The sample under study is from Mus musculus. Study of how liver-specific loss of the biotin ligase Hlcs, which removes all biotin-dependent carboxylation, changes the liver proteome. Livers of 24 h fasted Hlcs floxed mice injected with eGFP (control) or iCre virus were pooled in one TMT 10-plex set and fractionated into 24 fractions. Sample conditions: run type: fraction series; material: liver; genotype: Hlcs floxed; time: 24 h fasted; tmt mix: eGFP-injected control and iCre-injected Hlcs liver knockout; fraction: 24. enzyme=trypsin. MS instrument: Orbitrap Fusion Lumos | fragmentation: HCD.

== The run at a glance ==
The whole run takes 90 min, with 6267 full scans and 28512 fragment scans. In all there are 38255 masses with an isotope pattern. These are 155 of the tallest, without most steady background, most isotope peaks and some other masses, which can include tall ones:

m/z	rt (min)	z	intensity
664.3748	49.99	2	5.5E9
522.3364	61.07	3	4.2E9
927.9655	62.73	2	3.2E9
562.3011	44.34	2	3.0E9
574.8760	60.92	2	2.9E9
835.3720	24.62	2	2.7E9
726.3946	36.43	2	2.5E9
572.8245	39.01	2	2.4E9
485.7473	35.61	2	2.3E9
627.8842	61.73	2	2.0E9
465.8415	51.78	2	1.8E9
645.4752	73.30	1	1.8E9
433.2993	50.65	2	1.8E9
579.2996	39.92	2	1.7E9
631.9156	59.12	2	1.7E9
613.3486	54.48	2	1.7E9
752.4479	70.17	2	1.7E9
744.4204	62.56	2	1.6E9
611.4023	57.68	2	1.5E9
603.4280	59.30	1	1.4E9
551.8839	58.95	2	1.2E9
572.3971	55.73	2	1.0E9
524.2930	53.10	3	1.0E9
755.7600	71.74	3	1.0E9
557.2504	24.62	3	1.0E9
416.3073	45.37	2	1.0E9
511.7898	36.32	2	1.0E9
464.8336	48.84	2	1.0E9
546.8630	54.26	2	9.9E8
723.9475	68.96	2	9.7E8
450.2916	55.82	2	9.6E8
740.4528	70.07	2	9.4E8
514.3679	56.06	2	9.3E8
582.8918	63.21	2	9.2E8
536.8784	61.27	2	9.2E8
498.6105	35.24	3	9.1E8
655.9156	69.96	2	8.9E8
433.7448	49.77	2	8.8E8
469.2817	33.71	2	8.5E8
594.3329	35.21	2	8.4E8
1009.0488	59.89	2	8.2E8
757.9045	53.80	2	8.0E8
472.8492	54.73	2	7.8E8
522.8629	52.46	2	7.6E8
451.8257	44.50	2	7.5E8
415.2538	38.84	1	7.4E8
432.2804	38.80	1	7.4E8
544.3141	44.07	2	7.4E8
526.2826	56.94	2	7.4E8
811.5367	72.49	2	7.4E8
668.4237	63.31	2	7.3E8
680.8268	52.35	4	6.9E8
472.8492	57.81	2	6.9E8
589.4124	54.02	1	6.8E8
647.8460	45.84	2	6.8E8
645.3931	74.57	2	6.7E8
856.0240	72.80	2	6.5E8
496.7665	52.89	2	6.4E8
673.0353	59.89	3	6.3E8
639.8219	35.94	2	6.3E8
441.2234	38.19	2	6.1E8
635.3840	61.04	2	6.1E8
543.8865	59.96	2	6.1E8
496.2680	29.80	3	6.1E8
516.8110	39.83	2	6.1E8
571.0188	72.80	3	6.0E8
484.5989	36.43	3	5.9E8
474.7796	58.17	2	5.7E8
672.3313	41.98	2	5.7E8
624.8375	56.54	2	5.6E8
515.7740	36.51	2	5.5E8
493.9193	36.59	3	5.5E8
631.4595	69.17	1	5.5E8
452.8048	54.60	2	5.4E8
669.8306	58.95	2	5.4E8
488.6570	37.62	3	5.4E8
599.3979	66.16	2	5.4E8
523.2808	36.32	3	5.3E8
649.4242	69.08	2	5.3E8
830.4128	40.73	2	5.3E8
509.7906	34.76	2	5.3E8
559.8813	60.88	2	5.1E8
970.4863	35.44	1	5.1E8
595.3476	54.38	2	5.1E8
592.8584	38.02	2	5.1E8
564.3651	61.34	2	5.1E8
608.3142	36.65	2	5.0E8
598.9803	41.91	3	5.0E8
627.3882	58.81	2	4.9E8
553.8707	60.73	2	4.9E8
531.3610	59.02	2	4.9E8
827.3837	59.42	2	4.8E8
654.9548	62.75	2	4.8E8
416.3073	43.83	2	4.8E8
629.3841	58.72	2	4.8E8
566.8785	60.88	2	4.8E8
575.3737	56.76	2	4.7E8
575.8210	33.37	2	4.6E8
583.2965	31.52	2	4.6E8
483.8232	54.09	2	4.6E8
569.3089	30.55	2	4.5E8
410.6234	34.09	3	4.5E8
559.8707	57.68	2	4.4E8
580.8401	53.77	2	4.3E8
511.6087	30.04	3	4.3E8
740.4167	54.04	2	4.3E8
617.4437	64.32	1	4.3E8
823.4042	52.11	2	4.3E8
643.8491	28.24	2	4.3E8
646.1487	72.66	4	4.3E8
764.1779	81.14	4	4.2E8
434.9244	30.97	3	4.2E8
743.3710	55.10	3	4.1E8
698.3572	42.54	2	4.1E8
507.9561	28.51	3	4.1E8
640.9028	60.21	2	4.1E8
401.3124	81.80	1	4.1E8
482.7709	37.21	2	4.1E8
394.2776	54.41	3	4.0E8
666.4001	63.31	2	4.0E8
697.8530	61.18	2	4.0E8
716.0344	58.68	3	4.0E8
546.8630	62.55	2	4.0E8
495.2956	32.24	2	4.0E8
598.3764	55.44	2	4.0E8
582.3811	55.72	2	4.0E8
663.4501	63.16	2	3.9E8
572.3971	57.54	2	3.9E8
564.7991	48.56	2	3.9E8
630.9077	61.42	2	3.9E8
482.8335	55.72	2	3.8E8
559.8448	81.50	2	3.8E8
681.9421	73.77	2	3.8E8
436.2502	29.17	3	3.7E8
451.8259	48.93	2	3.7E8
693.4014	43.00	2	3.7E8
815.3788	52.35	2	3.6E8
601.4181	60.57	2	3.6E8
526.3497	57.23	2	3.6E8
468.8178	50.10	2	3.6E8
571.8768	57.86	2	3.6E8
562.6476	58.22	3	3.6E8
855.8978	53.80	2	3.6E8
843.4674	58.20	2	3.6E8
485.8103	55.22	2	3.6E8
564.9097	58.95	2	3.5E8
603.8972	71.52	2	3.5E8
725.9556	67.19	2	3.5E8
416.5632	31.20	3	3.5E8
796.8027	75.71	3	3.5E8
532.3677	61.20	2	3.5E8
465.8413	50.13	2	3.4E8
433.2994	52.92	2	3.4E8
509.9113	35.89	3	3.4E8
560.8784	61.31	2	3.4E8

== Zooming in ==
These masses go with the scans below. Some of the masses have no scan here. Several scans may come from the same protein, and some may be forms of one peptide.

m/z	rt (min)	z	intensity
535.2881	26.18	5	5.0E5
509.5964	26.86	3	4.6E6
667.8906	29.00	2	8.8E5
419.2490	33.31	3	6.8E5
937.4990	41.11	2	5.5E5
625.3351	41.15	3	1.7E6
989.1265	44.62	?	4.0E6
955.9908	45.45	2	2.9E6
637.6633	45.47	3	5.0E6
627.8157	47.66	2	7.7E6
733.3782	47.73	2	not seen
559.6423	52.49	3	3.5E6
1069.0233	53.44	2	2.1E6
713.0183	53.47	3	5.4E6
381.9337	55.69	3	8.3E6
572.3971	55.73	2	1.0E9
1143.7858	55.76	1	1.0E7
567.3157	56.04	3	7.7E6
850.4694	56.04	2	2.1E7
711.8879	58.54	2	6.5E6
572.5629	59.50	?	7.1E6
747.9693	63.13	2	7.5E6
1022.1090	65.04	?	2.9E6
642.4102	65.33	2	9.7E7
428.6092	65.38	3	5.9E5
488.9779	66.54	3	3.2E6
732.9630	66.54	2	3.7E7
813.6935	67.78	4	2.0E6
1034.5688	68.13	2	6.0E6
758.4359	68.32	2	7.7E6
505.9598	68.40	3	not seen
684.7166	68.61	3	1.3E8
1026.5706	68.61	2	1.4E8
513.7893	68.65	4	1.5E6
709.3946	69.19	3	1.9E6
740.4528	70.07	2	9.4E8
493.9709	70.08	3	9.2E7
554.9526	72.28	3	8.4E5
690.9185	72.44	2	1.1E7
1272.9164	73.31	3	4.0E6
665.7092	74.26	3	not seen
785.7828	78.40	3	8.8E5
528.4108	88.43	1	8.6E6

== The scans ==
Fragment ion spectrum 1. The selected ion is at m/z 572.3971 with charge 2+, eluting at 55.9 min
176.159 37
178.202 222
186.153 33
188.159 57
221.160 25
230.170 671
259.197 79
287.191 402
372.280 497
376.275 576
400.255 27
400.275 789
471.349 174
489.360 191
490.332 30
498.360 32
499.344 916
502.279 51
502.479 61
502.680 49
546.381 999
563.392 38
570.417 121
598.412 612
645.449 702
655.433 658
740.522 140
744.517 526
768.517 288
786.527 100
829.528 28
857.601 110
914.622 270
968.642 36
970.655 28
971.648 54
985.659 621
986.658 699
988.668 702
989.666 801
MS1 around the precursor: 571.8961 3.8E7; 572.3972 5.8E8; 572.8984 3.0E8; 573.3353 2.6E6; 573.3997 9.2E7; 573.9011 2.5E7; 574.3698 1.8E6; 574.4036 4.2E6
Matched peaks:
230.170 → whole tag
259.197 → a1
287.191 → b1
372.280 → a2
376.275 → y1
400.275 → b2
471.349 → a3
489.360 → y2
499.344 → b3
546.381 → y3
563.392 → precursor-H2O²⁺
570.417 → a4
598.412 → b4
645.449 → y4
655.433 → b5
740.522 → a6
744.517 → y5
768.517 → b6
857.601 → y6
Putative peptide: (tmt)-GIVVGIK(tmt)
Reliability: high, 99%
Source protein: Fructose-bisphosphate aldolase B (Aldob, Q91Y97)

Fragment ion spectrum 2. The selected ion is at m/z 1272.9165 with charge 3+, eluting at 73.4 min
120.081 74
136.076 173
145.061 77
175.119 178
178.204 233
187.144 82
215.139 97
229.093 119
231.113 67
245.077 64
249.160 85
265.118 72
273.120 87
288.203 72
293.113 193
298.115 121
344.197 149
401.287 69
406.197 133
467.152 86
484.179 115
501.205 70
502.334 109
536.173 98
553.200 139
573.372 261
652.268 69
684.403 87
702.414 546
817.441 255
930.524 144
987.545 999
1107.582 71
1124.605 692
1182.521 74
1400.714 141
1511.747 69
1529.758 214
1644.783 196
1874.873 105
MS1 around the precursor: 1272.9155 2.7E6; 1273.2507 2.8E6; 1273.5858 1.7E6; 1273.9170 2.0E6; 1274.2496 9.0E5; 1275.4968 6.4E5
Matched peaks:
120.081 → Imm-F
136.076 → Imm-Y
145.061 → b2
175.119 → y1
187.144 → internal TL-CO
215.139 → internal TL
229.093 → internal NN
245.077 → internal ED
265.118 → internal YE-CO
273.120 → b3
288.203 → y2
293.113 → internal YE
401.287 → y3
406.197 → internal LYE
484.179 → b5-NH3
501.205 → b5
502.334 → y4
573.372 → y5
684.403 → y6-H2O
702.414 → y6
817.441 → y7
930.524 → y8
987.545 → y9
1107.582 → y10-NH3
1124.605 → y10
1182.521 → y21²⁺
1400.714 → y12
1511.747 → y13-H2O
1529.758 → y13
1644.783 → y14
1874.873 → y16
Putative peptide: SGQNNSVFTLYELTSGEDTEDEEFHGLDEATLLR
Reliability: high, 99%
Source protein: Vacuolar protein-sorting-associated protein 25 (Vps25, Q9CQ80)

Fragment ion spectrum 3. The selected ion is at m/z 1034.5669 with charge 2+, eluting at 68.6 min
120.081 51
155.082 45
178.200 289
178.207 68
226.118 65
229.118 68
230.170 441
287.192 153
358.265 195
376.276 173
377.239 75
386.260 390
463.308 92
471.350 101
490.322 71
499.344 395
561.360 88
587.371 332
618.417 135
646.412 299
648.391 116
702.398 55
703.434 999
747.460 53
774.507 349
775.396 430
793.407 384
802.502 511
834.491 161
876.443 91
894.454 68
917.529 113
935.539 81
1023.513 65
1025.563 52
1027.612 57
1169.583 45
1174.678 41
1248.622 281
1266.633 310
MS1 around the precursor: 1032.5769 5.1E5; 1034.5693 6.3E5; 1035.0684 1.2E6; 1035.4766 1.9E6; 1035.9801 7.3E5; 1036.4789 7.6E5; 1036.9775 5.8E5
Matched peaks:
120.081 → Imm-F
155.082 → internal PG
226.118 → internal PGA
230.170 → whole tag
287.192 → b1
358.265 → a2
376.276 → y1
386.260 → b2
463.308 → y2
471.350 → a3
499.344 → b3
618.417 → a4
646.412 → b4
703.434 → b5
774.507 → a6
775.396 → y5-H2O
793.407 → y5
802.502 → b6
876.443 → y6-H2O
894.454 → y6
1023.513 → y7-H2O
1025.563 → precursor-H2O²⁺
1027.612 → b9
1169.583 → y9
1174.678 → b10
1248.622 → y10-H2O
1266.633 → y10
Putative peptide: (tmt)-GVLFGVPGAFTP(ox)GC(cam)SK(tmt)
Reliability: medium, 75%
Other contenders: something else - very low, 25%
Source protein: Peroxiredoxin-5, mitochondrial (Prdx5, P99029), if the peptide is right

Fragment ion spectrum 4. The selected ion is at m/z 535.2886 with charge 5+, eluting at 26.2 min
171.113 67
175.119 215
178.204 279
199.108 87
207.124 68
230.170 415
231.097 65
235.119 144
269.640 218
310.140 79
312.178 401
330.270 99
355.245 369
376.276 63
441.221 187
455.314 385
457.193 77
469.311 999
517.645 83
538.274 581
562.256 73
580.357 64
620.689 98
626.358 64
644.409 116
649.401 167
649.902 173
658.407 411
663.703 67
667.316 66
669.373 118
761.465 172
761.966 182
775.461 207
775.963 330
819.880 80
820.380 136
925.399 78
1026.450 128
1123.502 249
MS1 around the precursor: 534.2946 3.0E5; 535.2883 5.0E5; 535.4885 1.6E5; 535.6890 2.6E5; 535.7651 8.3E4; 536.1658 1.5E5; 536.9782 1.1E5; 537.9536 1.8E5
Matched peaks:
171.113 → internal PT-CO
175.119 → y1
199.108 → internal PT
207.124 → internal PH-CO
230.170 → whole tag
231.097 → internal TE
235.119 → internal PH
269.640 → y4²⁺
312.178 → y2
355.245 → b3
441.221 → y3
457.193 → internal PTEE
469.311 → b6²⁺
538.274 → y4
562.256 → y9²⁺
580.357 → b5
626.358 → b15³⁺
649.401 → b10-H2O²⁺
649.902 → b10-H2O²⁺ 13C
658.407 → b10²⁺
667.316 → y5
669.373 → b16³⁺
775.461 → b12²⁺
775.963 → b12²⁺ 13C
819.880 → y14²⁺
820.380 → y14²⁺ 13C
925.399 → y7
1026.450 → y8
1123.502 → y9
Putative peptide: RVVPQK(tmt)PPPSPHPTEEEPEHR
Reliability: high, 99%
Source protein: Protein OS-9 (Os9, Q8K2C7)

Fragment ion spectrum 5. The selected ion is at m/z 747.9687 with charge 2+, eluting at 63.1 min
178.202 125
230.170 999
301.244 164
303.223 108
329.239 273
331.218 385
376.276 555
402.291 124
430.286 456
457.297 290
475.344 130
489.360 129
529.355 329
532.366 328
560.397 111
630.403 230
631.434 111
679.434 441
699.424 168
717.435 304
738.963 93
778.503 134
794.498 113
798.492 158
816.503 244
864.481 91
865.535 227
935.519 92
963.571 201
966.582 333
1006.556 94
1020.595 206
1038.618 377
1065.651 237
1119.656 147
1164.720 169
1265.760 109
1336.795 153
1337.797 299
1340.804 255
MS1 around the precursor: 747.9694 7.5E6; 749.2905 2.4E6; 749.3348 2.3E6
Matched peaks:
230.170 → whole tag
303.223 → a1
331.218 → b1
376.276 → y1
402.291 → a2
430.286 → b2
475.344 → y2
529.355 → b3
532.366 → y3
630.403 → b4
679.434 → y4
699.424 → b5-H2O
717.435 → b5
738.963 → precursor-H2O²⁺
778.503 → y5
798.492 → b6-H2O
816.503 → b6
865.535 → y6
963.571 → b7
966.582 → y7
1020.595 → b8
1065.651 → y8
1119.656 → b9
1164.720 → y9
Putative peptide: (tmt)-TVVTSVFGVK(tmt)
Reliability: high, 99%
Source protein: Isoleucine--tRNA ligase, cytoplasmic (Iars1, Q8BU30)

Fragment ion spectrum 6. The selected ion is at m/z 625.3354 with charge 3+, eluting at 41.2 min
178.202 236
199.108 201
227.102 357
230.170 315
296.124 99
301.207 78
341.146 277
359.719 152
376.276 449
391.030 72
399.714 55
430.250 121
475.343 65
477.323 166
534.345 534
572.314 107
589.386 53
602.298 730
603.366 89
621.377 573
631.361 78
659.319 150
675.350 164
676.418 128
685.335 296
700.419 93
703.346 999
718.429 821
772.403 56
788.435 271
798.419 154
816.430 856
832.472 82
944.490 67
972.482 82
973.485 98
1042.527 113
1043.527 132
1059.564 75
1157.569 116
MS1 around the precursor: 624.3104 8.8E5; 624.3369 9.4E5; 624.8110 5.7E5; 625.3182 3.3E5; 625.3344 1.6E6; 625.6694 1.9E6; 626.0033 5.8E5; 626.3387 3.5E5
Matched peaks:
199.108 → internal PE-CO
227.102 → internal PE
230.170 → whole tag
301.207 → b1
341.146 → internal PEN
359.719 → y5²⁺
376.276 → y1
430.250 → b2
477.323 → y2
534.345 → y3
602.298 → b4
603.366 → y4-H2O
621.377 → y4
675.350 → a5
685.335 → b5-H2O
700.419 → y5-H2O
703.346 → b5
718.429 → y5
788.435 → a6
798.419 → b6-H2O
816.430 → b6
832.472 → y6
944.490 → y7-NH3
1042.527 → b8
1043.527 → b8 13C
Putative peptide: (tmt)-AEGDTLPENPSGTK(tmt)
Reliability: high, 99%
Source protein: Alsin (Als2, Q920R0)

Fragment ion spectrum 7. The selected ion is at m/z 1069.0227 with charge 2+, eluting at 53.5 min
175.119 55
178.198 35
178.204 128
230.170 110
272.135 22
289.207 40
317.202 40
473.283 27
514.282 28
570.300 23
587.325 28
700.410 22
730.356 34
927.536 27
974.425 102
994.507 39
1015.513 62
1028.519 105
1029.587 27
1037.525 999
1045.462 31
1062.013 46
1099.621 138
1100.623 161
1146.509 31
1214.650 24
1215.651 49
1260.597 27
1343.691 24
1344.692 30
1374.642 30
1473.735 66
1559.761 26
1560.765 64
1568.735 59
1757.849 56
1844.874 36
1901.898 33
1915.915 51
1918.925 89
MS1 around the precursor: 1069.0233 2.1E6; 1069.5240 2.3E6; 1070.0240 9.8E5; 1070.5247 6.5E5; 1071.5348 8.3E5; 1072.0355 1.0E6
Matched peaks:
175.119 → y1
230.170 → whole tag
272.135 → y2-NH3
289.207 → a1
317.202 → b1
473.283 → y4
514.282 → b4-CH4SO
570.300 → y5-NH3
587.325 → y5
700.410 → y6
730.356 → b6-CH4SO
927.536 → y8
974.425 → b8-CH4SO
1045.462 → b9-CH4SO
1099.621 → y10
1100.623 → y10 13C
1146.509 → b10-CH4SO
1214.650 → y11
1343.691 → y12
1344.692 → y12 13C
1559.761 → y14
Putative peptide: (tmt)-SGGM(ox)SEEDATLNLNAINR
Reliability: high, 99%
Source protein: Fructose-bisphosphate aldolase B (Aldob, Q91Y97)

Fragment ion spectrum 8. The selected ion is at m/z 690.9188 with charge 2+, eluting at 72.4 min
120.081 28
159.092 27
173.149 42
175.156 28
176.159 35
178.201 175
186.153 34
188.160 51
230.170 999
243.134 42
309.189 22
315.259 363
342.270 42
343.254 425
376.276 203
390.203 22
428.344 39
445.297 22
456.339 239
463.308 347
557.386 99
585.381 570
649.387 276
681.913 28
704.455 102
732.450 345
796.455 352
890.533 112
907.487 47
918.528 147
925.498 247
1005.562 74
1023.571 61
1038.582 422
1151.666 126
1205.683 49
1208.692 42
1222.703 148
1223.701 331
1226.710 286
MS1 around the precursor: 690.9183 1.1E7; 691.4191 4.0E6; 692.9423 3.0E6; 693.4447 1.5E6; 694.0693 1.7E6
Matched peaks:
120.081 → Imm-F
159.092 → Imm-W
230.170 → whole tag
243.134 → internal LE
315.259 → a1
343.254 → b1
376.276 → y1
390.203 → internal LEF
428.344 → a2
445.297 → y2-H2O
456.339 → b2
463.308 → y2
557.386 → a3
585.381 → b3
649.387 → y3
681.913 → precursor-H2O²⁺
704.455 → a4
732.450 → b4
796.455 → y4
890.533 → a5
907.487 → y5-H2O
918.528 → b5
925.498 → y5
1005.562 → b6
1038.582 → y6
Putative peptide: (tmt)-ILEFWSK(tmt)
Reliability: high, 99%
Source protein: Isoleucine--tRNA ligase, cytoplasmic (Iars1, Q8BU30)

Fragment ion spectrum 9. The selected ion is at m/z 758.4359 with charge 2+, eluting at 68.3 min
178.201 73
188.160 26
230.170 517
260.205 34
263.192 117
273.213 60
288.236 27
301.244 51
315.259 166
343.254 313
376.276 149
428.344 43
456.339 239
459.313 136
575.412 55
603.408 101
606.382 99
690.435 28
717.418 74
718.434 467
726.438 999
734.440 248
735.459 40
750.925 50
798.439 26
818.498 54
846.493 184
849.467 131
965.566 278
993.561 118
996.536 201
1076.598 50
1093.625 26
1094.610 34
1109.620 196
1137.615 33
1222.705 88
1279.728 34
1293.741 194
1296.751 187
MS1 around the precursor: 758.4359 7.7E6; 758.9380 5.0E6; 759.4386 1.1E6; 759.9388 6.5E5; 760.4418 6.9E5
Matched peaks:
230.170 → whole tag
315.259 → a1
343.254 → b1
376.276 → y1
428.344 → a2
456.339 → b2
459.313 → y2-CH4SO
575.412 → a3
603.408 → b3
606.382 → y3-CH4SO
690.435 → a4
718.434 → b4
726.438 → precursor-CH4SO²⁺
734.440 → y4-CH4SO
798.439 → y4
818.498 → a5
846.493 → b5
849.467 → y5-CH4SO
965.566 → a6
993.561 → b6
996.536 → y6-CH4SO
1076.598 → b7-CH4SO
1109.620 → y7-CH4SO
Putative peptide: (tmt)-LLFDQFM(ox)K(tmt)
Reliability: high, 99%
Source protein: Acyl-coenzyme A thioesterase THEM4 (Them4, Q3UUI3)

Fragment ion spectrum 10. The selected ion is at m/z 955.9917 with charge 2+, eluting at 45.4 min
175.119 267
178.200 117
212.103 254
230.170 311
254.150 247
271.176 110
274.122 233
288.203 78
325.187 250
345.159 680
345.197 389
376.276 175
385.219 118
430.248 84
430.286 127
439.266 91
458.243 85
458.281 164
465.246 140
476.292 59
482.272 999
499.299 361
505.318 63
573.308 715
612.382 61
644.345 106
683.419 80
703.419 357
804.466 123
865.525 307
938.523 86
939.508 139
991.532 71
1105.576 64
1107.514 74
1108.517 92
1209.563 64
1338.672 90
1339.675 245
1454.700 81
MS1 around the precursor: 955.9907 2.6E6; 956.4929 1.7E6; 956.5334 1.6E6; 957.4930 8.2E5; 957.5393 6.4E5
Matched peaks:
230.170 → whole tag
345.197 → b1
376.276 → y1
430.286 → a2
458.281 → b2
505.318 → y2
573.308 → b3
644.345 → b4
703.419 → y4
804.466 → y5
1107.514 → b8
1108.517 → b8 13C
1338.672 → y10
Putative peptide: (tmt)-DIN(deam)AYNGETPTEK(tmt)
Reliability: high, 99%
Source protein: Peroxiredoxin-6 (Prdx6, O08709)

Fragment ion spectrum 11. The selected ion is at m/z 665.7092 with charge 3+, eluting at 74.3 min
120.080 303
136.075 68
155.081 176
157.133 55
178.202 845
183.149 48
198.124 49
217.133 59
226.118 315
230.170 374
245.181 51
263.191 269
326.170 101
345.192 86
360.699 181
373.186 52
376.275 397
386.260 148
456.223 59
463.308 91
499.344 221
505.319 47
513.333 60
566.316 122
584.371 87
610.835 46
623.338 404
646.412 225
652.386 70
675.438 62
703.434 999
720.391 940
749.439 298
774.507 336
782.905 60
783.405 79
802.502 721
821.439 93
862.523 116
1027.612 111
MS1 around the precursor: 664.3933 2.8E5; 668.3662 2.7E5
Matched peaks:
120.080 → Imm-F
155.081 → internal PG
226.118 → internal PGA
230.170 → whole tag
360.699 → y5²⁺
373.186 → internal PGAF
376.275 → y1
386.260 → b2
463.308 → y2
499.344 → b3
566.316 → y3
623.338 → y4
646.412 → b4
675.438 → a5
703.434 → b5
720.391 → y5
774.507 → a6
802.502 → b6
821.439 → y6
1027.612 → b9
Putative peptide: (tmt)-GVLFGVPGAFTPGCSK(tmt)
Reliability: high, 99%
Source protein: Peroxiredoxin-5, mitochondrial (Prdx5, P99029)

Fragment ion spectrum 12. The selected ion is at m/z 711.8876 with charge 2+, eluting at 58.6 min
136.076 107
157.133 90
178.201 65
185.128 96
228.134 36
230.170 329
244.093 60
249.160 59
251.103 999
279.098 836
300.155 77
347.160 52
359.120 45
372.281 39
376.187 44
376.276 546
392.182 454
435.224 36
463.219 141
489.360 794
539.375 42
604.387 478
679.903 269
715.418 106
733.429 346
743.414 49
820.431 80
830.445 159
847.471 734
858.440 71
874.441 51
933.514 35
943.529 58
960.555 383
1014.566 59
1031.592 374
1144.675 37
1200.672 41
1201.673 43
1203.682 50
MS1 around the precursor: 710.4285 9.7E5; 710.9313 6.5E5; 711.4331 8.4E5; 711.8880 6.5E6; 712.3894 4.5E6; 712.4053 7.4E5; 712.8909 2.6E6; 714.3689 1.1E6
Matched peaks:
136.076 → Imm-Y
157.133 → internal IA-CO
185.128 → internal IA
228.134 → internal LN
230.170 → whole tag
244.093 → internal NE
251.103 → a2
279.098 → b2
359.120 → internal NED
376.276 → y1
392.182 → b3
435.224 → a4
463.219 → b4
489.360 → y2
604.387 → y3
715.418 → y4-H2O
733.429 → y4
830.445 → y5-NH3
847.471 → y5
943.529 → y6-NH3
960.555 → y6
1014.566 → y7-NH3
1031.592 → y7
1144.675 → y8
Putative peptide: DYIALNEDLK(tmt)
Reliability: low, 50%
Other contenders: DYLALNEDLK(tmt) - low, 50%
These differ only by I and L, which have the same mass.
Source protein: H-2 class I histocompatibility antigen, K-B alpha chain (H2-K1, P01901) (or a close relative)

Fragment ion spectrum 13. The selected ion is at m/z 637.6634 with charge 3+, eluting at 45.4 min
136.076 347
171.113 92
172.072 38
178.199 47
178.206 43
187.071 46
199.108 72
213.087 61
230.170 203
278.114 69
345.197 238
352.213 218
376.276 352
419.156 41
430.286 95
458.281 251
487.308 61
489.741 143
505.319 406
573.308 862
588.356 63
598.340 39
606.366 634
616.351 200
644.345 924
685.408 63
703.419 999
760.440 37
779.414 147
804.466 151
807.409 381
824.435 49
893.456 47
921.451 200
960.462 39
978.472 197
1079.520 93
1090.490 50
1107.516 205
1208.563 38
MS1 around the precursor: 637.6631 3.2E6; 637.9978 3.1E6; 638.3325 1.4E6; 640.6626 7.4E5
The same neutral mass as scan 10, in a different charge state and at about the same time. Recurring here: that scan's b2, b3, b4, b8, y1, y2, y4 and y5.
Matched peaks:
136.076 → Imm-Y
171.113 → internal TP-CO
172.072 → internal NG
187.071 → internal N(deam)A
199.108 → internal TP
230.170 → whole tag
278.114 → internal YN
345.197 → b1
352.213 → y4²⁺
376.276 → y1
430.286 → a2
458.281 → b2
487.308 → y2-H2O
505.319 → y2
573.308 → b3
588.356 → y3-H2O
606.366 → y3
616.351 → a4
644.345 → b4
685.408 → y4-H2O
703.419 → y4
779.414 → a5
804.466 → y5
807.409 → b5
893.456 → a6
921.451 → b6
960.462 → b7-H2O
978.472 → b7
1079.520 → a8
1090.490 → b8-NH3
1107.516 → b8
1208.563 → b9
Putative peptide: (tmt)-DIN(deam)AYNGETPTEK(tmt)
Reliability: high, 99%
Source protein: Peroxiredoxin-6 (Prdx6, O08709)

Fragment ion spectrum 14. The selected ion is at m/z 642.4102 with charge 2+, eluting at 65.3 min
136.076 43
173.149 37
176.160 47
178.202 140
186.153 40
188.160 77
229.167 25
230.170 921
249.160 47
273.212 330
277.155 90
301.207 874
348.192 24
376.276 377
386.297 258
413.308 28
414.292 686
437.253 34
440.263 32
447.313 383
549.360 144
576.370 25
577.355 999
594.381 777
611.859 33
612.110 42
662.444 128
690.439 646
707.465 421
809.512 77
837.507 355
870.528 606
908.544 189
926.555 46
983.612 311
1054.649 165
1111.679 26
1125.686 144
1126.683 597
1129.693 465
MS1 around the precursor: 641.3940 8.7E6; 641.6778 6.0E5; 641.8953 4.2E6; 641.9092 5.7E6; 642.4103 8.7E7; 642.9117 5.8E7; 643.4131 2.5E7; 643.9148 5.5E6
Matched peaks:
136.076 → Imm-Y
230.170 → whole tag
249.160 → internal IY-CO
273.212 → a1
277.155 → internal IY
301.207 → b1
376.276 → y1
386.297 → a2
414.292 → b2
447.313 → y2
549.360 → a3
576.370 → y3-H2O
577.355 → b3
594.381 → y3
662.444 → a4
690.439 → b4
707.465 → y4
809.512 → a5
837.507 → b5
870.528 → y5
908.544 → b6
983.612 → y6
Putative peptide: (tmt)-AIYIFAK(tmt)
Reliability: high, 99%
Source protein: Glutathione S-transferase theta-1 (Gstt1, Q64471)

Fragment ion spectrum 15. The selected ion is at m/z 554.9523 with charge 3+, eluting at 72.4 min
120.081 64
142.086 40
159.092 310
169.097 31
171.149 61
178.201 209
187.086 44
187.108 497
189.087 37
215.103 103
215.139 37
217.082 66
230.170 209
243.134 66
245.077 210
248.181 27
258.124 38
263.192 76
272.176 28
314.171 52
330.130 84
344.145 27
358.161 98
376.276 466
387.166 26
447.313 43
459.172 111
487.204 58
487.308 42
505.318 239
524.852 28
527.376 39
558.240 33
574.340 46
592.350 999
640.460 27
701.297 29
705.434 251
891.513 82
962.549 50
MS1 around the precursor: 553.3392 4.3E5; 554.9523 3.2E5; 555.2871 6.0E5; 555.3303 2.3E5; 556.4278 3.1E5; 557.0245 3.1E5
Matched peaks:
159.092 → Imm-W
187.108 → a2
189.087 → internal SE-CO
215.103 → b2
215.139 → internal EI-CO
217.082 → internal SE
230.170 → whole tag
243.134 → internal EI
245.077 → internal DE
258.124 → internal AW
314.171 → internal IEA
330.130 → b3
344.145 → internal VDE
358.161 → internal DEI
376.276 → y1
387.166 → internal EAW
459.172 → b4
487.204 → internal DEIE
487.308 → y2-H2O
505.318 → y2
574.340 → y3-H2O
592.350 → y3
701.297 → b6
705.434 → y4
891.513 → y5
962.549 → y6
Putative peptide: DVDEIEAWISEK(tmt)
Reliability: high, 99%
Source protein: Spectrin alpha chain, non-erythrocytic 1 (Sptan1, P16546)

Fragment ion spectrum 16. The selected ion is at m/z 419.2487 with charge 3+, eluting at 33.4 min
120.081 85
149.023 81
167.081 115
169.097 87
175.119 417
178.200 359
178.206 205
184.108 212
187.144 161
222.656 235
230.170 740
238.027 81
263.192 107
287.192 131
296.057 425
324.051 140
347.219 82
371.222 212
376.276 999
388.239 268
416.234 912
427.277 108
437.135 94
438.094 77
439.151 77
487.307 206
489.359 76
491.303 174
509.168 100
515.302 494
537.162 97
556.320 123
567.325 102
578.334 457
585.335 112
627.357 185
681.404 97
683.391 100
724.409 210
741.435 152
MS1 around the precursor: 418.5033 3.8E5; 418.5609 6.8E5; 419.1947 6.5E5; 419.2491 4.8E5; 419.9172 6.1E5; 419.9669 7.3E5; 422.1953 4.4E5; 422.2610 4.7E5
Matched peaks:
169.097 → internal PA
175.119 → y1
222.656 → y3²⁺
230.170 → whole tag
287.192 → b1
371.222 → y6²⁺
388.239 → a2
416.234 → b2
427.277 → y3-NH3
487.307 → a3
515.302 → b3
556.320 → y4-NH3
567.325 → internal PAELR
627.357 → y5-NH3
683.391 → b5
724.409 → y6-NH3
741.435 → y6
Putative peptide: (tmt)-GEVPAELRR
Reliability: high, 99%
Source protein: NSFL1 cofactor p47 (Nsfl1c, Q9CZ44)

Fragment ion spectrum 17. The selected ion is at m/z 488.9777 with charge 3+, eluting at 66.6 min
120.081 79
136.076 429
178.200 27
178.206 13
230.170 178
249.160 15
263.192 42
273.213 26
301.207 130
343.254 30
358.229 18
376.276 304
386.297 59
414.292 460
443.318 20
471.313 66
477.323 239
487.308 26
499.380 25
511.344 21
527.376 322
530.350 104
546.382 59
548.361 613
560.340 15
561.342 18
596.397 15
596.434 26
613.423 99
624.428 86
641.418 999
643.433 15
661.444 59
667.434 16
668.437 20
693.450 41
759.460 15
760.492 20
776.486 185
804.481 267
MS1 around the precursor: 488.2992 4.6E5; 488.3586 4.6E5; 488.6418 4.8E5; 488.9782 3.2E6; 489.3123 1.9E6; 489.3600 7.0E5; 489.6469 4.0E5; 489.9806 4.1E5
Matched peaks:
136.076 → Imm-Y
230.170 → whole tag
273.213 → a1
301.207 → b1
376.276 → y1
386.297 → a2
414.292 → b2
477.323 → y2
499.380 → a3
527.376 → b3
530.350 → y3-H2O
548.361 → y3
613.423 → a4
641.418 → b4
643.433 → y4-H2O
661.444 → y4
776.486 → a5
804.481 → b5
Putative peptide: (tmt)-AILNYIATK(tmt)
Reliability: high, 99%
Source protein: Glutathione S-transferase A1 (Gsta1, P13745) (or a close relative)

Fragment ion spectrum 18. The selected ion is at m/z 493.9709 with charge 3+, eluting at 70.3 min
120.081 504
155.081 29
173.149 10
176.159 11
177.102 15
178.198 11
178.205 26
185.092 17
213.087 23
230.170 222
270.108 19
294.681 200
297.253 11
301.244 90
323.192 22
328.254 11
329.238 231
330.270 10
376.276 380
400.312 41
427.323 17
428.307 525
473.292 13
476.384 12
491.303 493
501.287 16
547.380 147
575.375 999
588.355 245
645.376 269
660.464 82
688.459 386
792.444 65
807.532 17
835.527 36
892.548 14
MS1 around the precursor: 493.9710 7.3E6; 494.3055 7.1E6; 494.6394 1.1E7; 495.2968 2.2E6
Matched peaks:
120.081 → Imm-F
155.081 → internal GP
185.092 → internal PD-CO
213.087 → internal PD
230.170 → whole tag
270.108 → internal GPD
294.681 → y3²⁺
301.244 → a1
323.192 → y4²⁺
329.238 → b1
376.276 → y1
400.312 → a2
428.307 → b2
473.292 → y2-H2O
491.303 → y2
547.380 → a3
575.375 → b3
588.355 → y3
645.376 → y4
660.464 → a4
688.459 → b4
792.444 → y5
807.532 → a5
835.527 → b5
892.548 → b6
Putative peptide: (tmt)-VVFIFGPDK(tmt)
Reliability: high, 99%
Source protein: Peroxiredoxin-6 (Prdx6, O08709)

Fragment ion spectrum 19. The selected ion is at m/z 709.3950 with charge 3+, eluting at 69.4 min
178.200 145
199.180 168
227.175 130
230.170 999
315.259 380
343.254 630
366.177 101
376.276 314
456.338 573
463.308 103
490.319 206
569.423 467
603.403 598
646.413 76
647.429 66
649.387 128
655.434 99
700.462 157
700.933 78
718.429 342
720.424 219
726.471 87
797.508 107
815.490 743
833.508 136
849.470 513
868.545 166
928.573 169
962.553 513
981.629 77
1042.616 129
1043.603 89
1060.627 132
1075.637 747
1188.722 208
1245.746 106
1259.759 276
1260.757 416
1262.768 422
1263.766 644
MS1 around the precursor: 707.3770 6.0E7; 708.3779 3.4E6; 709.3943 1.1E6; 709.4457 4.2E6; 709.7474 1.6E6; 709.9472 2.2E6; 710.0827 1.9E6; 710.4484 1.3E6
Matched peaks:
199.180 → a2
227.175 → b2
230.170 → whole tag
376.276 → y1
463.308 → y2
649.387 → y3
720.424 → y4
833.508 → y5
Putative peptide: LIALSIDSVEDHLAWSK(tmt)
Reliability: fairly high, 90%
Source protein: Peroxiredoxin-6 (Prdx6, O08709)

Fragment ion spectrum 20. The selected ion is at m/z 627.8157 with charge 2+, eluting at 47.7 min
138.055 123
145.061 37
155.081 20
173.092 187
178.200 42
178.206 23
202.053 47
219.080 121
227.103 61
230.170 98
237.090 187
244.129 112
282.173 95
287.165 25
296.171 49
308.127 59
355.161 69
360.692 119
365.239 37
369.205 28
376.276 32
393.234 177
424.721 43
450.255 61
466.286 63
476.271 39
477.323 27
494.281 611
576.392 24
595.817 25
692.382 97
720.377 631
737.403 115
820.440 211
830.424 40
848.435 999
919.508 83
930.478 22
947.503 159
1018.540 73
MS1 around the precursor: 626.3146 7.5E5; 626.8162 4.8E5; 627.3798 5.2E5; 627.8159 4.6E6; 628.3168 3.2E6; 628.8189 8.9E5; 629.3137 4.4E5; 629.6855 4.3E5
Matched peaks:
173.092 → y2-CH4SO
219.080 → y2-H2O
227.103 → internal PE
230.170 → whole tag
237.090 → y2
244.129 → y3-CH4SO
308.127 → y3
355.161 → internal PEQ
365.239 → a1
393.234 → b1
466.286 → a2
476.271 → b2-H2O
494.281 → b2
595.817 → precursor-CH4SO²⁺
692.382 → a4
720.377 → b4
820.440 → a5
830.424 → b5-H2O
848.435 → b5
919.508 → a6
930.478 → b6-NH3
947.503 → b6
1018.540 → b7
Putative peptide: (tmt)-YTPEQVAM(ox)A
Reliability: high, 99%
Source protein: Fructose-bisphosphate aldolase B (Aldob, Q91Y97)

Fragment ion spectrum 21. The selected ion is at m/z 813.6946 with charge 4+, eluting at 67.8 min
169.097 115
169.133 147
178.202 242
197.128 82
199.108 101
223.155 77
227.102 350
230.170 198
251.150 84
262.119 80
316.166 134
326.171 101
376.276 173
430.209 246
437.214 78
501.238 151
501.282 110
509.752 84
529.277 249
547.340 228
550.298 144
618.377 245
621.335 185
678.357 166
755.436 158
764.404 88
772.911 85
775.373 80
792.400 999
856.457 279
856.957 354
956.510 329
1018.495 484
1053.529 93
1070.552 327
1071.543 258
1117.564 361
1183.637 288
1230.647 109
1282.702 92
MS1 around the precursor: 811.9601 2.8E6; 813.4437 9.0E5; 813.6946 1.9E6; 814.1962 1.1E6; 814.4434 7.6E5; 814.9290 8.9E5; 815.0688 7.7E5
Matched peaks: none
Putative peptide: unidentified

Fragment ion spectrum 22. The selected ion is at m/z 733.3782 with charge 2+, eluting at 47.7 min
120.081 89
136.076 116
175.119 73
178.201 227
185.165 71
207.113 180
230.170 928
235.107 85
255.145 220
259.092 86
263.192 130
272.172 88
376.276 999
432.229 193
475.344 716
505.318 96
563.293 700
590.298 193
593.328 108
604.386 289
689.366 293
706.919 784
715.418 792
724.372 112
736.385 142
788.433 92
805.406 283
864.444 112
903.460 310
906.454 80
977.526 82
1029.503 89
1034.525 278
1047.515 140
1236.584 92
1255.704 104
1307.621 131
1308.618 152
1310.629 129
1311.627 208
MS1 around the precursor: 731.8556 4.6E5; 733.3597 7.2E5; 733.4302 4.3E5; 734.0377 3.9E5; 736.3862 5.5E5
Matched peaks:
120.081 → Imm-F
175.119 → y1
230.170 → whole tag
255.145 → y2-NH3
272.172 → y2
432.229 → b2
563.293 → y5
590.298 → b4
689.366 → b5
724.372 → precursor-H2O²⁺
788.433 → b6
903.460 → b7
1029.503 → b9-H2O
1034.525 → y10
1047.515 → b9
Putative peptide: (tmt)-SDSAVVDGSFPR
Reliability: high, 99%
Source protein: NHL repeat-containing protein 2 (Nhlrc2, Q8BZW8)

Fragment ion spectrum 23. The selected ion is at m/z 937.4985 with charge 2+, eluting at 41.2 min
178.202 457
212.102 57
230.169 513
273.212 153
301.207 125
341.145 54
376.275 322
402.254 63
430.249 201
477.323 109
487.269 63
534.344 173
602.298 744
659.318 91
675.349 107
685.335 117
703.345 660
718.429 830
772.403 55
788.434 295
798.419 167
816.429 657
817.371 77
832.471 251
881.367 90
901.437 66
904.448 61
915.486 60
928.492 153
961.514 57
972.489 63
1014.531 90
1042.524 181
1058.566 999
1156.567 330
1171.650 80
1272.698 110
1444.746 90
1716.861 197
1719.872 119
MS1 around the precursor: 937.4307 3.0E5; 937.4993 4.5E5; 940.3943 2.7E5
Same neutral mass as scan 6, at another charge and at about the same time. The peaks in common include that scan's b5, b6, b8, y1, y2, y3, y5 and y6.
Matched peaks:
212.102 → internal NP
230.169 → whole tag
273.212 → a1
301.207 → b1
341.145 → internal PEN
376.275 → y1
402.254 → a2
430.249 → b2
477.323 → y2
487.269 → b3
534.344 → y3
602.298 → b4
675.349 → a5
685.335 → b5-H2O
703.345 → b5
718.429 → y5
788.434 → a6
798.419 → b6-H2O
816.429 → b6
832.471 → y6
928.492 → precursor-H2O²⁺
961.514 → y7
1014.531 → a8
1042.524 → b8
1058.566 → y8
1156.567 → b9
1171.650 → y9
1272.698 → y10
1444.746 → y12
Putative peptide: (tmt)-AEGDTLPENPSGTK(tmt)
Reliability: high, 99%
Source protein: Alsin (Als2, Q920R0)

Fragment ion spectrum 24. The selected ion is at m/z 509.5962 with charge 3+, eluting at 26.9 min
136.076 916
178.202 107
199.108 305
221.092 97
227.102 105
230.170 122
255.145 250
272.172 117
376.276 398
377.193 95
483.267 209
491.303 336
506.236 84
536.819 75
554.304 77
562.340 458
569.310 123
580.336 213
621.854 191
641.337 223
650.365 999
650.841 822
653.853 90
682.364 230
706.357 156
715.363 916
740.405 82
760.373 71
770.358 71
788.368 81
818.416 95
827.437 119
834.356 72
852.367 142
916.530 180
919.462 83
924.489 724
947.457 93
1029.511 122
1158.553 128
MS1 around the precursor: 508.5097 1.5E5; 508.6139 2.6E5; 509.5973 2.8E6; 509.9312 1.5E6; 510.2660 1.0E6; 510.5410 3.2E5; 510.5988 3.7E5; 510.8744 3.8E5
Matched peaks:
136.076 → Imm-Y
221.092 → b2
230.170 → whole tag
376.276 → y1
491.303 → y2
536.819 → y8²⁺
562.340 → y3
580.336 → y9²⁺
621.854 → y10-CH4SO²⁺
650.365 → y11-CH4SO²⁺
653.853 → y10²⁺
682.364 → y11²⁺
788.368 → b8-CH4SO
834.356 → b8-H2O
852.367 → b8
916.530 → y7
Putative peptide: YGM(ox)SRPGSIADK(tmt)
Reliability: fairly high, 90%
Source protein: Large ribosomal subunit protein uL24m (Mrpl24, Q9CQ06)

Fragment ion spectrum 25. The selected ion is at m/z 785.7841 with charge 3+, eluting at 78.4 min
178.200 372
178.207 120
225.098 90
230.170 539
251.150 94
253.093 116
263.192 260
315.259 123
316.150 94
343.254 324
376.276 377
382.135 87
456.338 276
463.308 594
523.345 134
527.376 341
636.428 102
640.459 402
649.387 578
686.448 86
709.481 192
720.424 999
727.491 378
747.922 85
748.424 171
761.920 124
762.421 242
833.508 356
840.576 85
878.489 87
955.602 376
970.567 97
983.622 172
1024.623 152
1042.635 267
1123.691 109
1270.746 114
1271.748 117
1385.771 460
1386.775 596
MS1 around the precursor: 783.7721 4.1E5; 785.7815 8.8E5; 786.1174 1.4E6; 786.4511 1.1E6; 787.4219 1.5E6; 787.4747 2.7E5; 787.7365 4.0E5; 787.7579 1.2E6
Compared with scan 19, the neutral mass is about 229.17 Da heavier. The peaks in common include scan 19's y1, y2, y3, y4 and y5. Moved by the same mass: that scan's b2 to 456.338.
Matched peaks:
225.098 → internal DH-CO
230.170 → whole tag
251.150 → internal HL
253.093 → internal DH
315.259 → a1
316.150 → internal SID
343.254 → b1
376.276 → y1
382.135 → internal EDH
456.338 → b2
463.308 → y2
527.376 → b3
640.459 → b4
649.387 → y3
709.481 → b5-H2O
720.424 → y4
727.491 → b5
761.920 → b12²⁺
833.508 → y5
840.576 → b6
955.602 → b7
970.567 → y6
1024.623 → b8-H2O
1042.635 → b8
1123.691 → b9-H2O
1270.746 → b10
1271.748 → b10 13C
1385.771 → b11
1386.775 → b11 13C
Putative peptide: (tmt)-LIALSIDSVEDHLAWSK(tmt)
Reliability: high, 99%
Source protein: Peroxiredoxin-6 (Prdx6, O08709)

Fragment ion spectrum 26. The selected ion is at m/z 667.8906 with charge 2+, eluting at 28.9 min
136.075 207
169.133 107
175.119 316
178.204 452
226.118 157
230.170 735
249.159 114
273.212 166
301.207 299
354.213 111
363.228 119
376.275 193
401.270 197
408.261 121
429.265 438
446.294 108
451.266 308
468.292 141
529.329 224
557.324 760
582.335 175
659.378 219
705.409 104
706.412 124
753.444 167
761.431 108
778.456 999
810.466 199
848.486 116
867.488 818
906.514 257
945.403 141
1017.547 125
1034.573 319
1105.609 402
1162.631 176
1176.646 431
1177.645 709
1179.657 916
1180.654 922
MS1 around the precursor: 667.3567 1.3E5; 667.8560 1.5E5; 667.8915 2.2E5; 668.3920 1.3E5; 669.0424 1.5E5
Matched peaks:
175.119 → y1
226.118 → internal QP
230.170 → whole tag
273.212 → a1
301.207 → b1
354.213 → y3-NH3
401.270 → a2
429.265 → b2
451.266 → y4-NH3
468.292 → y4
529.329 → a3
557.324 → b3
582.335 → y6
659.378 → precursor-NH3²⁺
753.444 → b5
761.431 → y8-NH3
778.456 → y8
810.466 → b6
867.488 → b7
906.514 → y9
1017.547 → y10-NH3
1034.573 → y10
Putative peptide: (tmt)-AQQPVGGPPVR
Reliability: high, 99%
Source protein: Xylosyltransferase 2 (Xylt2, Q9EPL0)

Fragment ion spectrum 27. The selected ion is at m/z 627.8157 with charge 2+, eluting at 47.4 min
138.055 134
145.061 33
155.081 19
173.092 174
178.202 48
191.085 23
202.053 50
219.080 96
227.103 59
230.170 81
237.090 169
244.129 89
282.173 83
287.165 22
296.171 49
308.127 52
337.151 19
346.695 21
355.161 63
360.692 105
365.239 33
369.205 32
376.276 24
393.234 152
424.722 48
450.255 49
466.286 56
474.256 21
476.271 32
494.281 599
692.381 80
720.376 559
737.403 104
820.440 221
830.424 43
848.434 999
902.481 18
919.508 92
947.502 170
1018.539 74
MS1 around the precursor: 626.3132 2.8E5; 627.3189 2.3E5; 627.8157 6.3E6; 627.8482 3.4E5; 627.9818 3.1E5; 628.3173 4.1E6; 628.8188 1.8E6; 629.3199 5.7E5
Same precursor as scan 20 and at about the same time. The peaks in common include that scan's b1, b2, b4, b5, b6, b7, y2 and y3.
Matched peaks:
173.092 → y2-CH4SO
219.080 → y2-H2O
227.103 → internal PE
230.170 → whole tag
237.090 → y2
244.129 → y3-CH4SO
308.127 → y3
337.151 → internal PEQ-H2O
355.161 → internal PEQ
365.239 → a1
393.234 → b1
466.286 → a2
476.271 → b2-H2O
494.281 → b2
692.381 → a4
720.376 → b4
820.440 → a5
830.424 → b5-H2O
848.434 → b5
919.508 → a6
947.502 → b6
1018.539 → b7
Putative peptide: (tmt)-YTPEQVAM(ox)A
Reliability: high, 99%
Source protein: Fructose-bisphosphate aldolase B (Aldob, Q91Y97)

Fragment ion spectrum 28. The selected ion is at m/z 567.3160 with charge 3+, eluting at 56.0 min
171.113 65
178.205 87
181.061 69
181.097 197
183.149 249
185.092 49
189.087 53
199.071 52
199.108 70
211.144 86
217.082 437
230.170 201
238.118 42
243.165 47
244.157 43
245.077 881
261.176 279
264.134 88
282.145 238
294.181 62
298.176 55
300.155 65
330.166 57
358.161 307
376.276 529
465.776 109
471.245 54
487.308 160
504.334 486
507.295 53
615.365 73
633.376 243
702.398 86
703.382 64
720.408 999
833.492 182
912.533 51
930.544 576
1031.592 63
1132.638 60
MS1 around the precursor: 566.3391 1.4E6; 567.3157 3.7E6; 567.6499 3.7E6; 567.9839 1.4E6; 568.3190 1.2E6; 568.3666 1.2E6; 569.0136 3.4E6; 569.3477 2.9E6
Matched peaks:
171.113 → internal PT-CO
181.097 → internal PT-H2O
183.149 → internal LP-CO
199.108 → internal PT
211.144 → internal LP
217.082 → a2
230.170 → whole tag
244.157 → y2-NH3²⁺
245.077 → b2
282.145 → internal PTT-H2O
298.176 → internal PIS
300.155 → internal PTT
330.166 → a3
358.161 → b3
376.276 → y1
465.776 → y6²⁺
471.245 → b4
487.308 → y2-NH3
504.334 → y2
507.295 → y7-H2O²⁺
615.365 → y3-H2O
633.376 → y3
702.398 → y4-H2O
703.382 → y4-NH3
720.408 → y4
833.492 → y5
912.533 → y6-H2O
930.544 → y6
1031.592 → y7
1132.638 → y8
Putative peptide: DEILPTTPISEQK(tmt)
Reliability: high, 99%
Source protein: Small ribosomal subunit protein uS3 (Rps3, P62908)

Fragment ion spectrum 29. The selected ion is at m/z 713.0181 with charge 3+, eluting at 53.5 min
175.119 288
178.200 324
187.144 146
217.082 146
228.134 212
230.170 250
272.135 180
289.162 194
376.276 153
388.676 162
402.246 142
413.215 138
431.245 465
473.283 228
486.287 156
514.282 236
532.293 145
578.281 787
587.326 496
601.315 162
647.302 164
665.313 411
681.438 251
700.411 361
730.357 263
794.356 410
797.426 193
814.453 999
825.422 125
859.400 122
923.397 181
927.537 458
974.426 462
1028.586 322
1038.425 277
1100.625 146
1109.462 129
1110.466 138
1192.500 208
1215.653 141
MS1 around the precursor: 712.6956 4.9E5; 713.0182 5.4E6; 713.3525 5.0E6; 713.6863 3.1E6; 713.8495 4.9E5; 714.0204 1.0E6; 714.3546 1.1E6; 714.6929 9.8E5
The same neutral mass as scan 7, in a different charge state and at about the same time. Shared peaks include that scan's y1, y4, y5, y6 and y8.
Matched peaks:
175.119 → y1
217.082 → internal SE
228.134 → internal LN
230.170 → whole tag
272.135 → y2-NH3
289.162 → y2
402.246 → y3
413.215 → internal NLNA
431.245 → b3
473.283 → y4
514.282 → b4-CH4SO
578.281 → b4
587.326 → y5
601.315 → b5-CH4SO
647.302 → b5-H2O
665.313 → b5
700.411 → y6
730.357 → b6-CH4SO
794.356 → b6
797.426 → y7-NH3
814.453 → y7
859.400 → b7-CH4SO
923.397 → b7
927.537 → y8
974.426 → b8-CH4SO
1028.586 → y9
1038.425 → b8
1109.462 → b9
1110.466 → b9 13C
1192.500 → b10-H2O
Putative peptide: (tmt)-SGGM(ox)SEEDATLNLNAINR
Reliability: high, 99%
Source protein: Fructose-bisphosphate aldolase B (Aldob, Q91Y97)

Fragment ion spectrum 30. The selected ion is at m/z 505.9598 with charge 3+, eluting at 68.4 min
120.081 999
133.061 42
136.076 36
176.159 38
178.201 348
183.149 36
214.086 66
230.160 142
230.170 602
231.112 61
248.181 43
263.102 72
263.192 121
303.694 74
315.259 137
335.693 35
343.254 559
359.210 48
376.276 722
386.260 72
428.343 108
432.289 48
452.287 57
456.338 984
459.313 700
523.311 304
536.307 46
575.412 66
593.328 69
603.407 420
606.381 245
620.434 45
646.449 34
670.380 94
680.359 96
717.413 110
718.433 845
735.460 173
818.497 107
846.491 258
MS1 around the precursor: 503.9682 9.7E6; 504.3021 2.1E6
The same neutral mass as scan 9, in a different charge state and at about the same time. Recurring here: scan 9's b1, b2, b3, b4, b5 and y1.
Matched peaks:
120.081 → Imm-F
230.170 → whole tag
263.102 → internal FD
303.694 → y3-CH4SO²⁺
315.259 → a1
335.693 → y3²⁺
343.254 → b1
376.276 → y1
428.343 → a2
456.338 → b2
459.313 → y2-CH4SO
523.311 → y2
575.412 → a3
603.407 → b3
606.381 → y3-CH4SO
670.380 → y3
718.433 → b4
818.497 → a5
846.491 → b5
Putative peptide: (tmt)-LLFDQFM(ox)K(tmt)
Reliability: high, 99%
Source protein: Acyl-coenzyme A thioesterase THEM4 (Them4, Q3UUI3)

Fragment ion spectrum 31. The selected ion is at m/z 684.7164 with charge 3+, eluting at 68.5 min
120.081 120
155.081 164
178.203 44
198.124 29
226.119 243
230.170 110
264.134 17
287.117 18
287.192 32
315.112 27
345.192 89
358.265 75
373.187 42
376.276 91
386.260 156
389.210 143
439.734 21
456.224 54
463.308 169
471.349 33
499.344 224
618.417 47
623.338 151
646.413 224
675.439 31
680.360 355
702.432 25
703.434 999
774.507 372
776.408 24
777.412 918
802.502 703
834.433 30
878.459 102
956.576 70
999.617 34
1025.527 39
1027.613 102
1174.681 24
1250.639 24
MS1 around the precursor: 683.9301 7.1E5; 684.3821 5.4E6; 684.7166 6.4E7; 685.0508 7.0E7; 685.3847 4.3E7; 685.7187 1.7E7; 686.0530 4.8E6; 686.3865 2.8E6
Relative to scan 11, this peptide measures about 57.02 Da heavier. Recurring here: scan 11's b2, b3, b4, b5, b6, b9, y1 and y2. Moved by the same mass, divided by the ion's charge: that scan's y3 to 623.338, y4 to 680.360, y5 to 777.412, y5²⁺ to 389.210, y6 to 878.459.
Matched peaks:
120.081 → Imm-F
155.081 → internal PG
226.119 → internal PGA
230.170 → whole tag
287.192 → b1
315.112 → internal PGC(cam)
358.265 → a2
373.187 → internal PGAF
376.276 → y1
386.260 → b2
389.210 → y5²⁺
439.734 → y6²⁺
463.308 → y2
471.349 → a3
499.344 → b3
618.417 → a4
623.338 → y3
646.413 → b4
675.439 → a5
680.360 → y4
703.434 → b5
774.507 → a6
777.412 → y5
802.502 → b6
878.459 → y6
956.576 → b8
999.617 → a9
1025.527 → y7
1027.613 → b9
1174.681 → b10
1250.639 → y10
Putative peptide: (tmt)-GVLFGVPGAFTPGC(cam)SK(tmt)
Reliability: high, 99%
Source protein: Peroxiredoxin-5, mitochondrial (Prdx5, P99029)

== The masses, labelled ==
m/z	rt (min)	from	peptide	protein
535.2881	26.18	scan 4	RVVPQK(tmt)PPPSPHPTEEEPEHR	Os9
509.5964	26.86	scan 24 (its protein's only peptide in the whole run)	YGM(ox)SRPGSIADK(tmt)	Mrpl24 (rests on one peptide)
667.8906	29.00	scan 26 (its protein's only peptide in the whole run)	(tmt)-AQQPVGGPPVR	Xylt2 (rests on one peptide)
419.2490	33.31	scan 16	(tmt)-GEVPAELRR	Nsfl1c
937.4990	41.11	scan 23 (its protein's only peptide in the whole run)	(tmt)-AEGDTLPENPSGTK(tmt)	Als2 (rests on one peptide)
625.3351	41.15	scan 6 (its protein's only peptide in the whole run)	(tmt)-AEGDTLPENPSGTK(tmt)	Als2 (rests on one peptide)
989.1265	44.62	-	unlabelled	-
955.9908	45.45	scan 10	(tmt)-DIN(deam)AYNGETPTEK(tmt)	Prdx6
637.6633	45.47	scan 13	(tmt)-DIN(deam)AYNGETPTEK(tmt)	Prdx6
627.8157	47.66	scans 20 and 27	(tmt)-YTPEQVAM(ox)A	Aldob
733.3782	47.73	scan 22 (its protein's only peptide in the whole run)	(tmt)-SDSAVVDGSFPR	Nhlrc2 (rests on one peptide)
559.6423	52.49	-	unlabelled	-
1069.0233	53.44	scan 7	(tmt)-SGGM(ox)SEEDATLNLNAINR	Aldob
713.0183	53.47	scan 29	(tmt)-SGGM(ox)SEEDATLNLNAINR	Aldob
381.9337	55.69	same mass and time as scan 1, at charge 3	(tmt)-GIVVGIK(tmt)	Aldob
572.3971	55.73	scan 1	(tmt)-GIVVGIK(tmt)	Aldob
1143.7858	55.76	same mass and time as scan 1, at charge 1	(tmt)-GIVVGIK(tmt)	Aldob
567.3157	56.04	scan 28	DEILPTTPISEQK(tmt)	Rps3
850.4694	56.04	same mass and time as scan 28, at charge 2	DEILPTTPISEQK(tmt)	Rps3
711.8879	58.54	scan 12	DYIALNEDLK(tmt) (I or L uncertain)	H2-K1 (or a close relative)
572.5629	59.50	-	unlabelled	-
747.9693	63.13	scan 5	(tmt)-TVVTSVFGVK(tmt)	Iars1
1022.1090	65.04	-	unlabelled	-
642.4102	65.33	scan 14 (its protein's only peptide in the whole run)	(tmt)-AIYIFAK(tmt)	Gstt1 (rests on one peptide)
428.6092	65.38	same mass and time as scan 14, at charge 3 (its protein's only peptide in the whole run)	(tmt)-AIYIFAK(tmt)	Gstt1 (rests on one peptide)
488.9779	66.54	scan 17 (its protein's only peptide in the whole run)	(tmt)-AILNYIATK(tmt)	Gsta1 (or a close relative) (rests on one peptide)
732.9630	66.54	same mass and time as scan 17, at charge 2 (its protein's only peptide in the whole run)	(tmt)-AILNYIATK(tmt)	Gsta1 (or a close relative) (rests on one peptide)
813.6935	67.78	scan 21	unlabelled	-
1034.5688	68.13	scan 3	(tmt)-GVLFGVPGAFTP(ox)GC(cam)SK(tmt) (uncertain)	Prdx5, if the peptide is right
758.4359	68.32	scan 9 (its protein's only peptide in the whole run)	(tmt)-LLFDQFM(ox)K(tmt)	Them4 (rests on one peptide)
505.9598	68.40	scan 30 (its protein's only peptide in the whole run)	(tmt)-LLFDQFM(ox)K(tmt)	Them4 (rests on one peptide)
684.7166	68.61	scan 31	(tmt)-GVLFGVPGAFTPGC(cam)SK(tmt)	Prdx5
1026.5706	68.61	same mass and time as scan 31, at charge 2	(tmt)-GVLFGVPGAFTPGC(cam)SK(tmt)	Prdx5
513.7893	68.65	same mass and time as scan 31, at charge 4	(tmt)-GVLFGVPGAFTPGC(cam)SK(tmt)	Prdx5
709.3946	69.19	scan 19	LIALSIDSVEDHLAWSK(tmt)	Prdx6
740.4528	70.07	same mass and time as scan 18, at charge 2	(tmt)-VVFIFGPDK(tmt)	Prdx6
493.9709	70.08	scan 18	(tmt)-VVFIFGPDK(tmt)	Prdx6
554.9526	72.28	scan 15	DVDEIEAWISEK(tmt)	Sptan1
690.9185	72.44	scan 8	(tmt)-ILEFWSK(tmt)	Iars1
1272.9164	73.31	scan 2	SGQNNSVFTLYELTSGEDTEDEEFHGLDEATLLR	Vps25
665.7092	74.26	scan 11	(tmt)-GVLFGVPGAFTPGCSK(tmt)	Prdx5
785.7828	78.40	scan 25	(tmt)-LIALSIDSVEDHLAWSK(tmt)	Prdx6
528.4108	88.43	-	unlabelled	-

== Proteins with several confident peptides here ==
- Scans 1, 7, 20, 27 and 29: 3 peptides of Fructose-bisphosphate aldolase B (Aldob, Q91Y97). These scans cover residues 102-108, 244-252 and 272-289 of its 364 residues.
- Scans 5 and 8: 2 peptides of Isoleucine--tRNA ligase, cytoplasmic (Iars1, Q8BU30). These scans cover residues 18-24 and 1116-1125 of its 1262 residues.
- Scans 10, 13, 18, 19 and 25: 3 peptides of Peroxiredoxin-6 (Prdx6, O08709). These scans cover residues 68-97 and 133-141 of its 224 residues.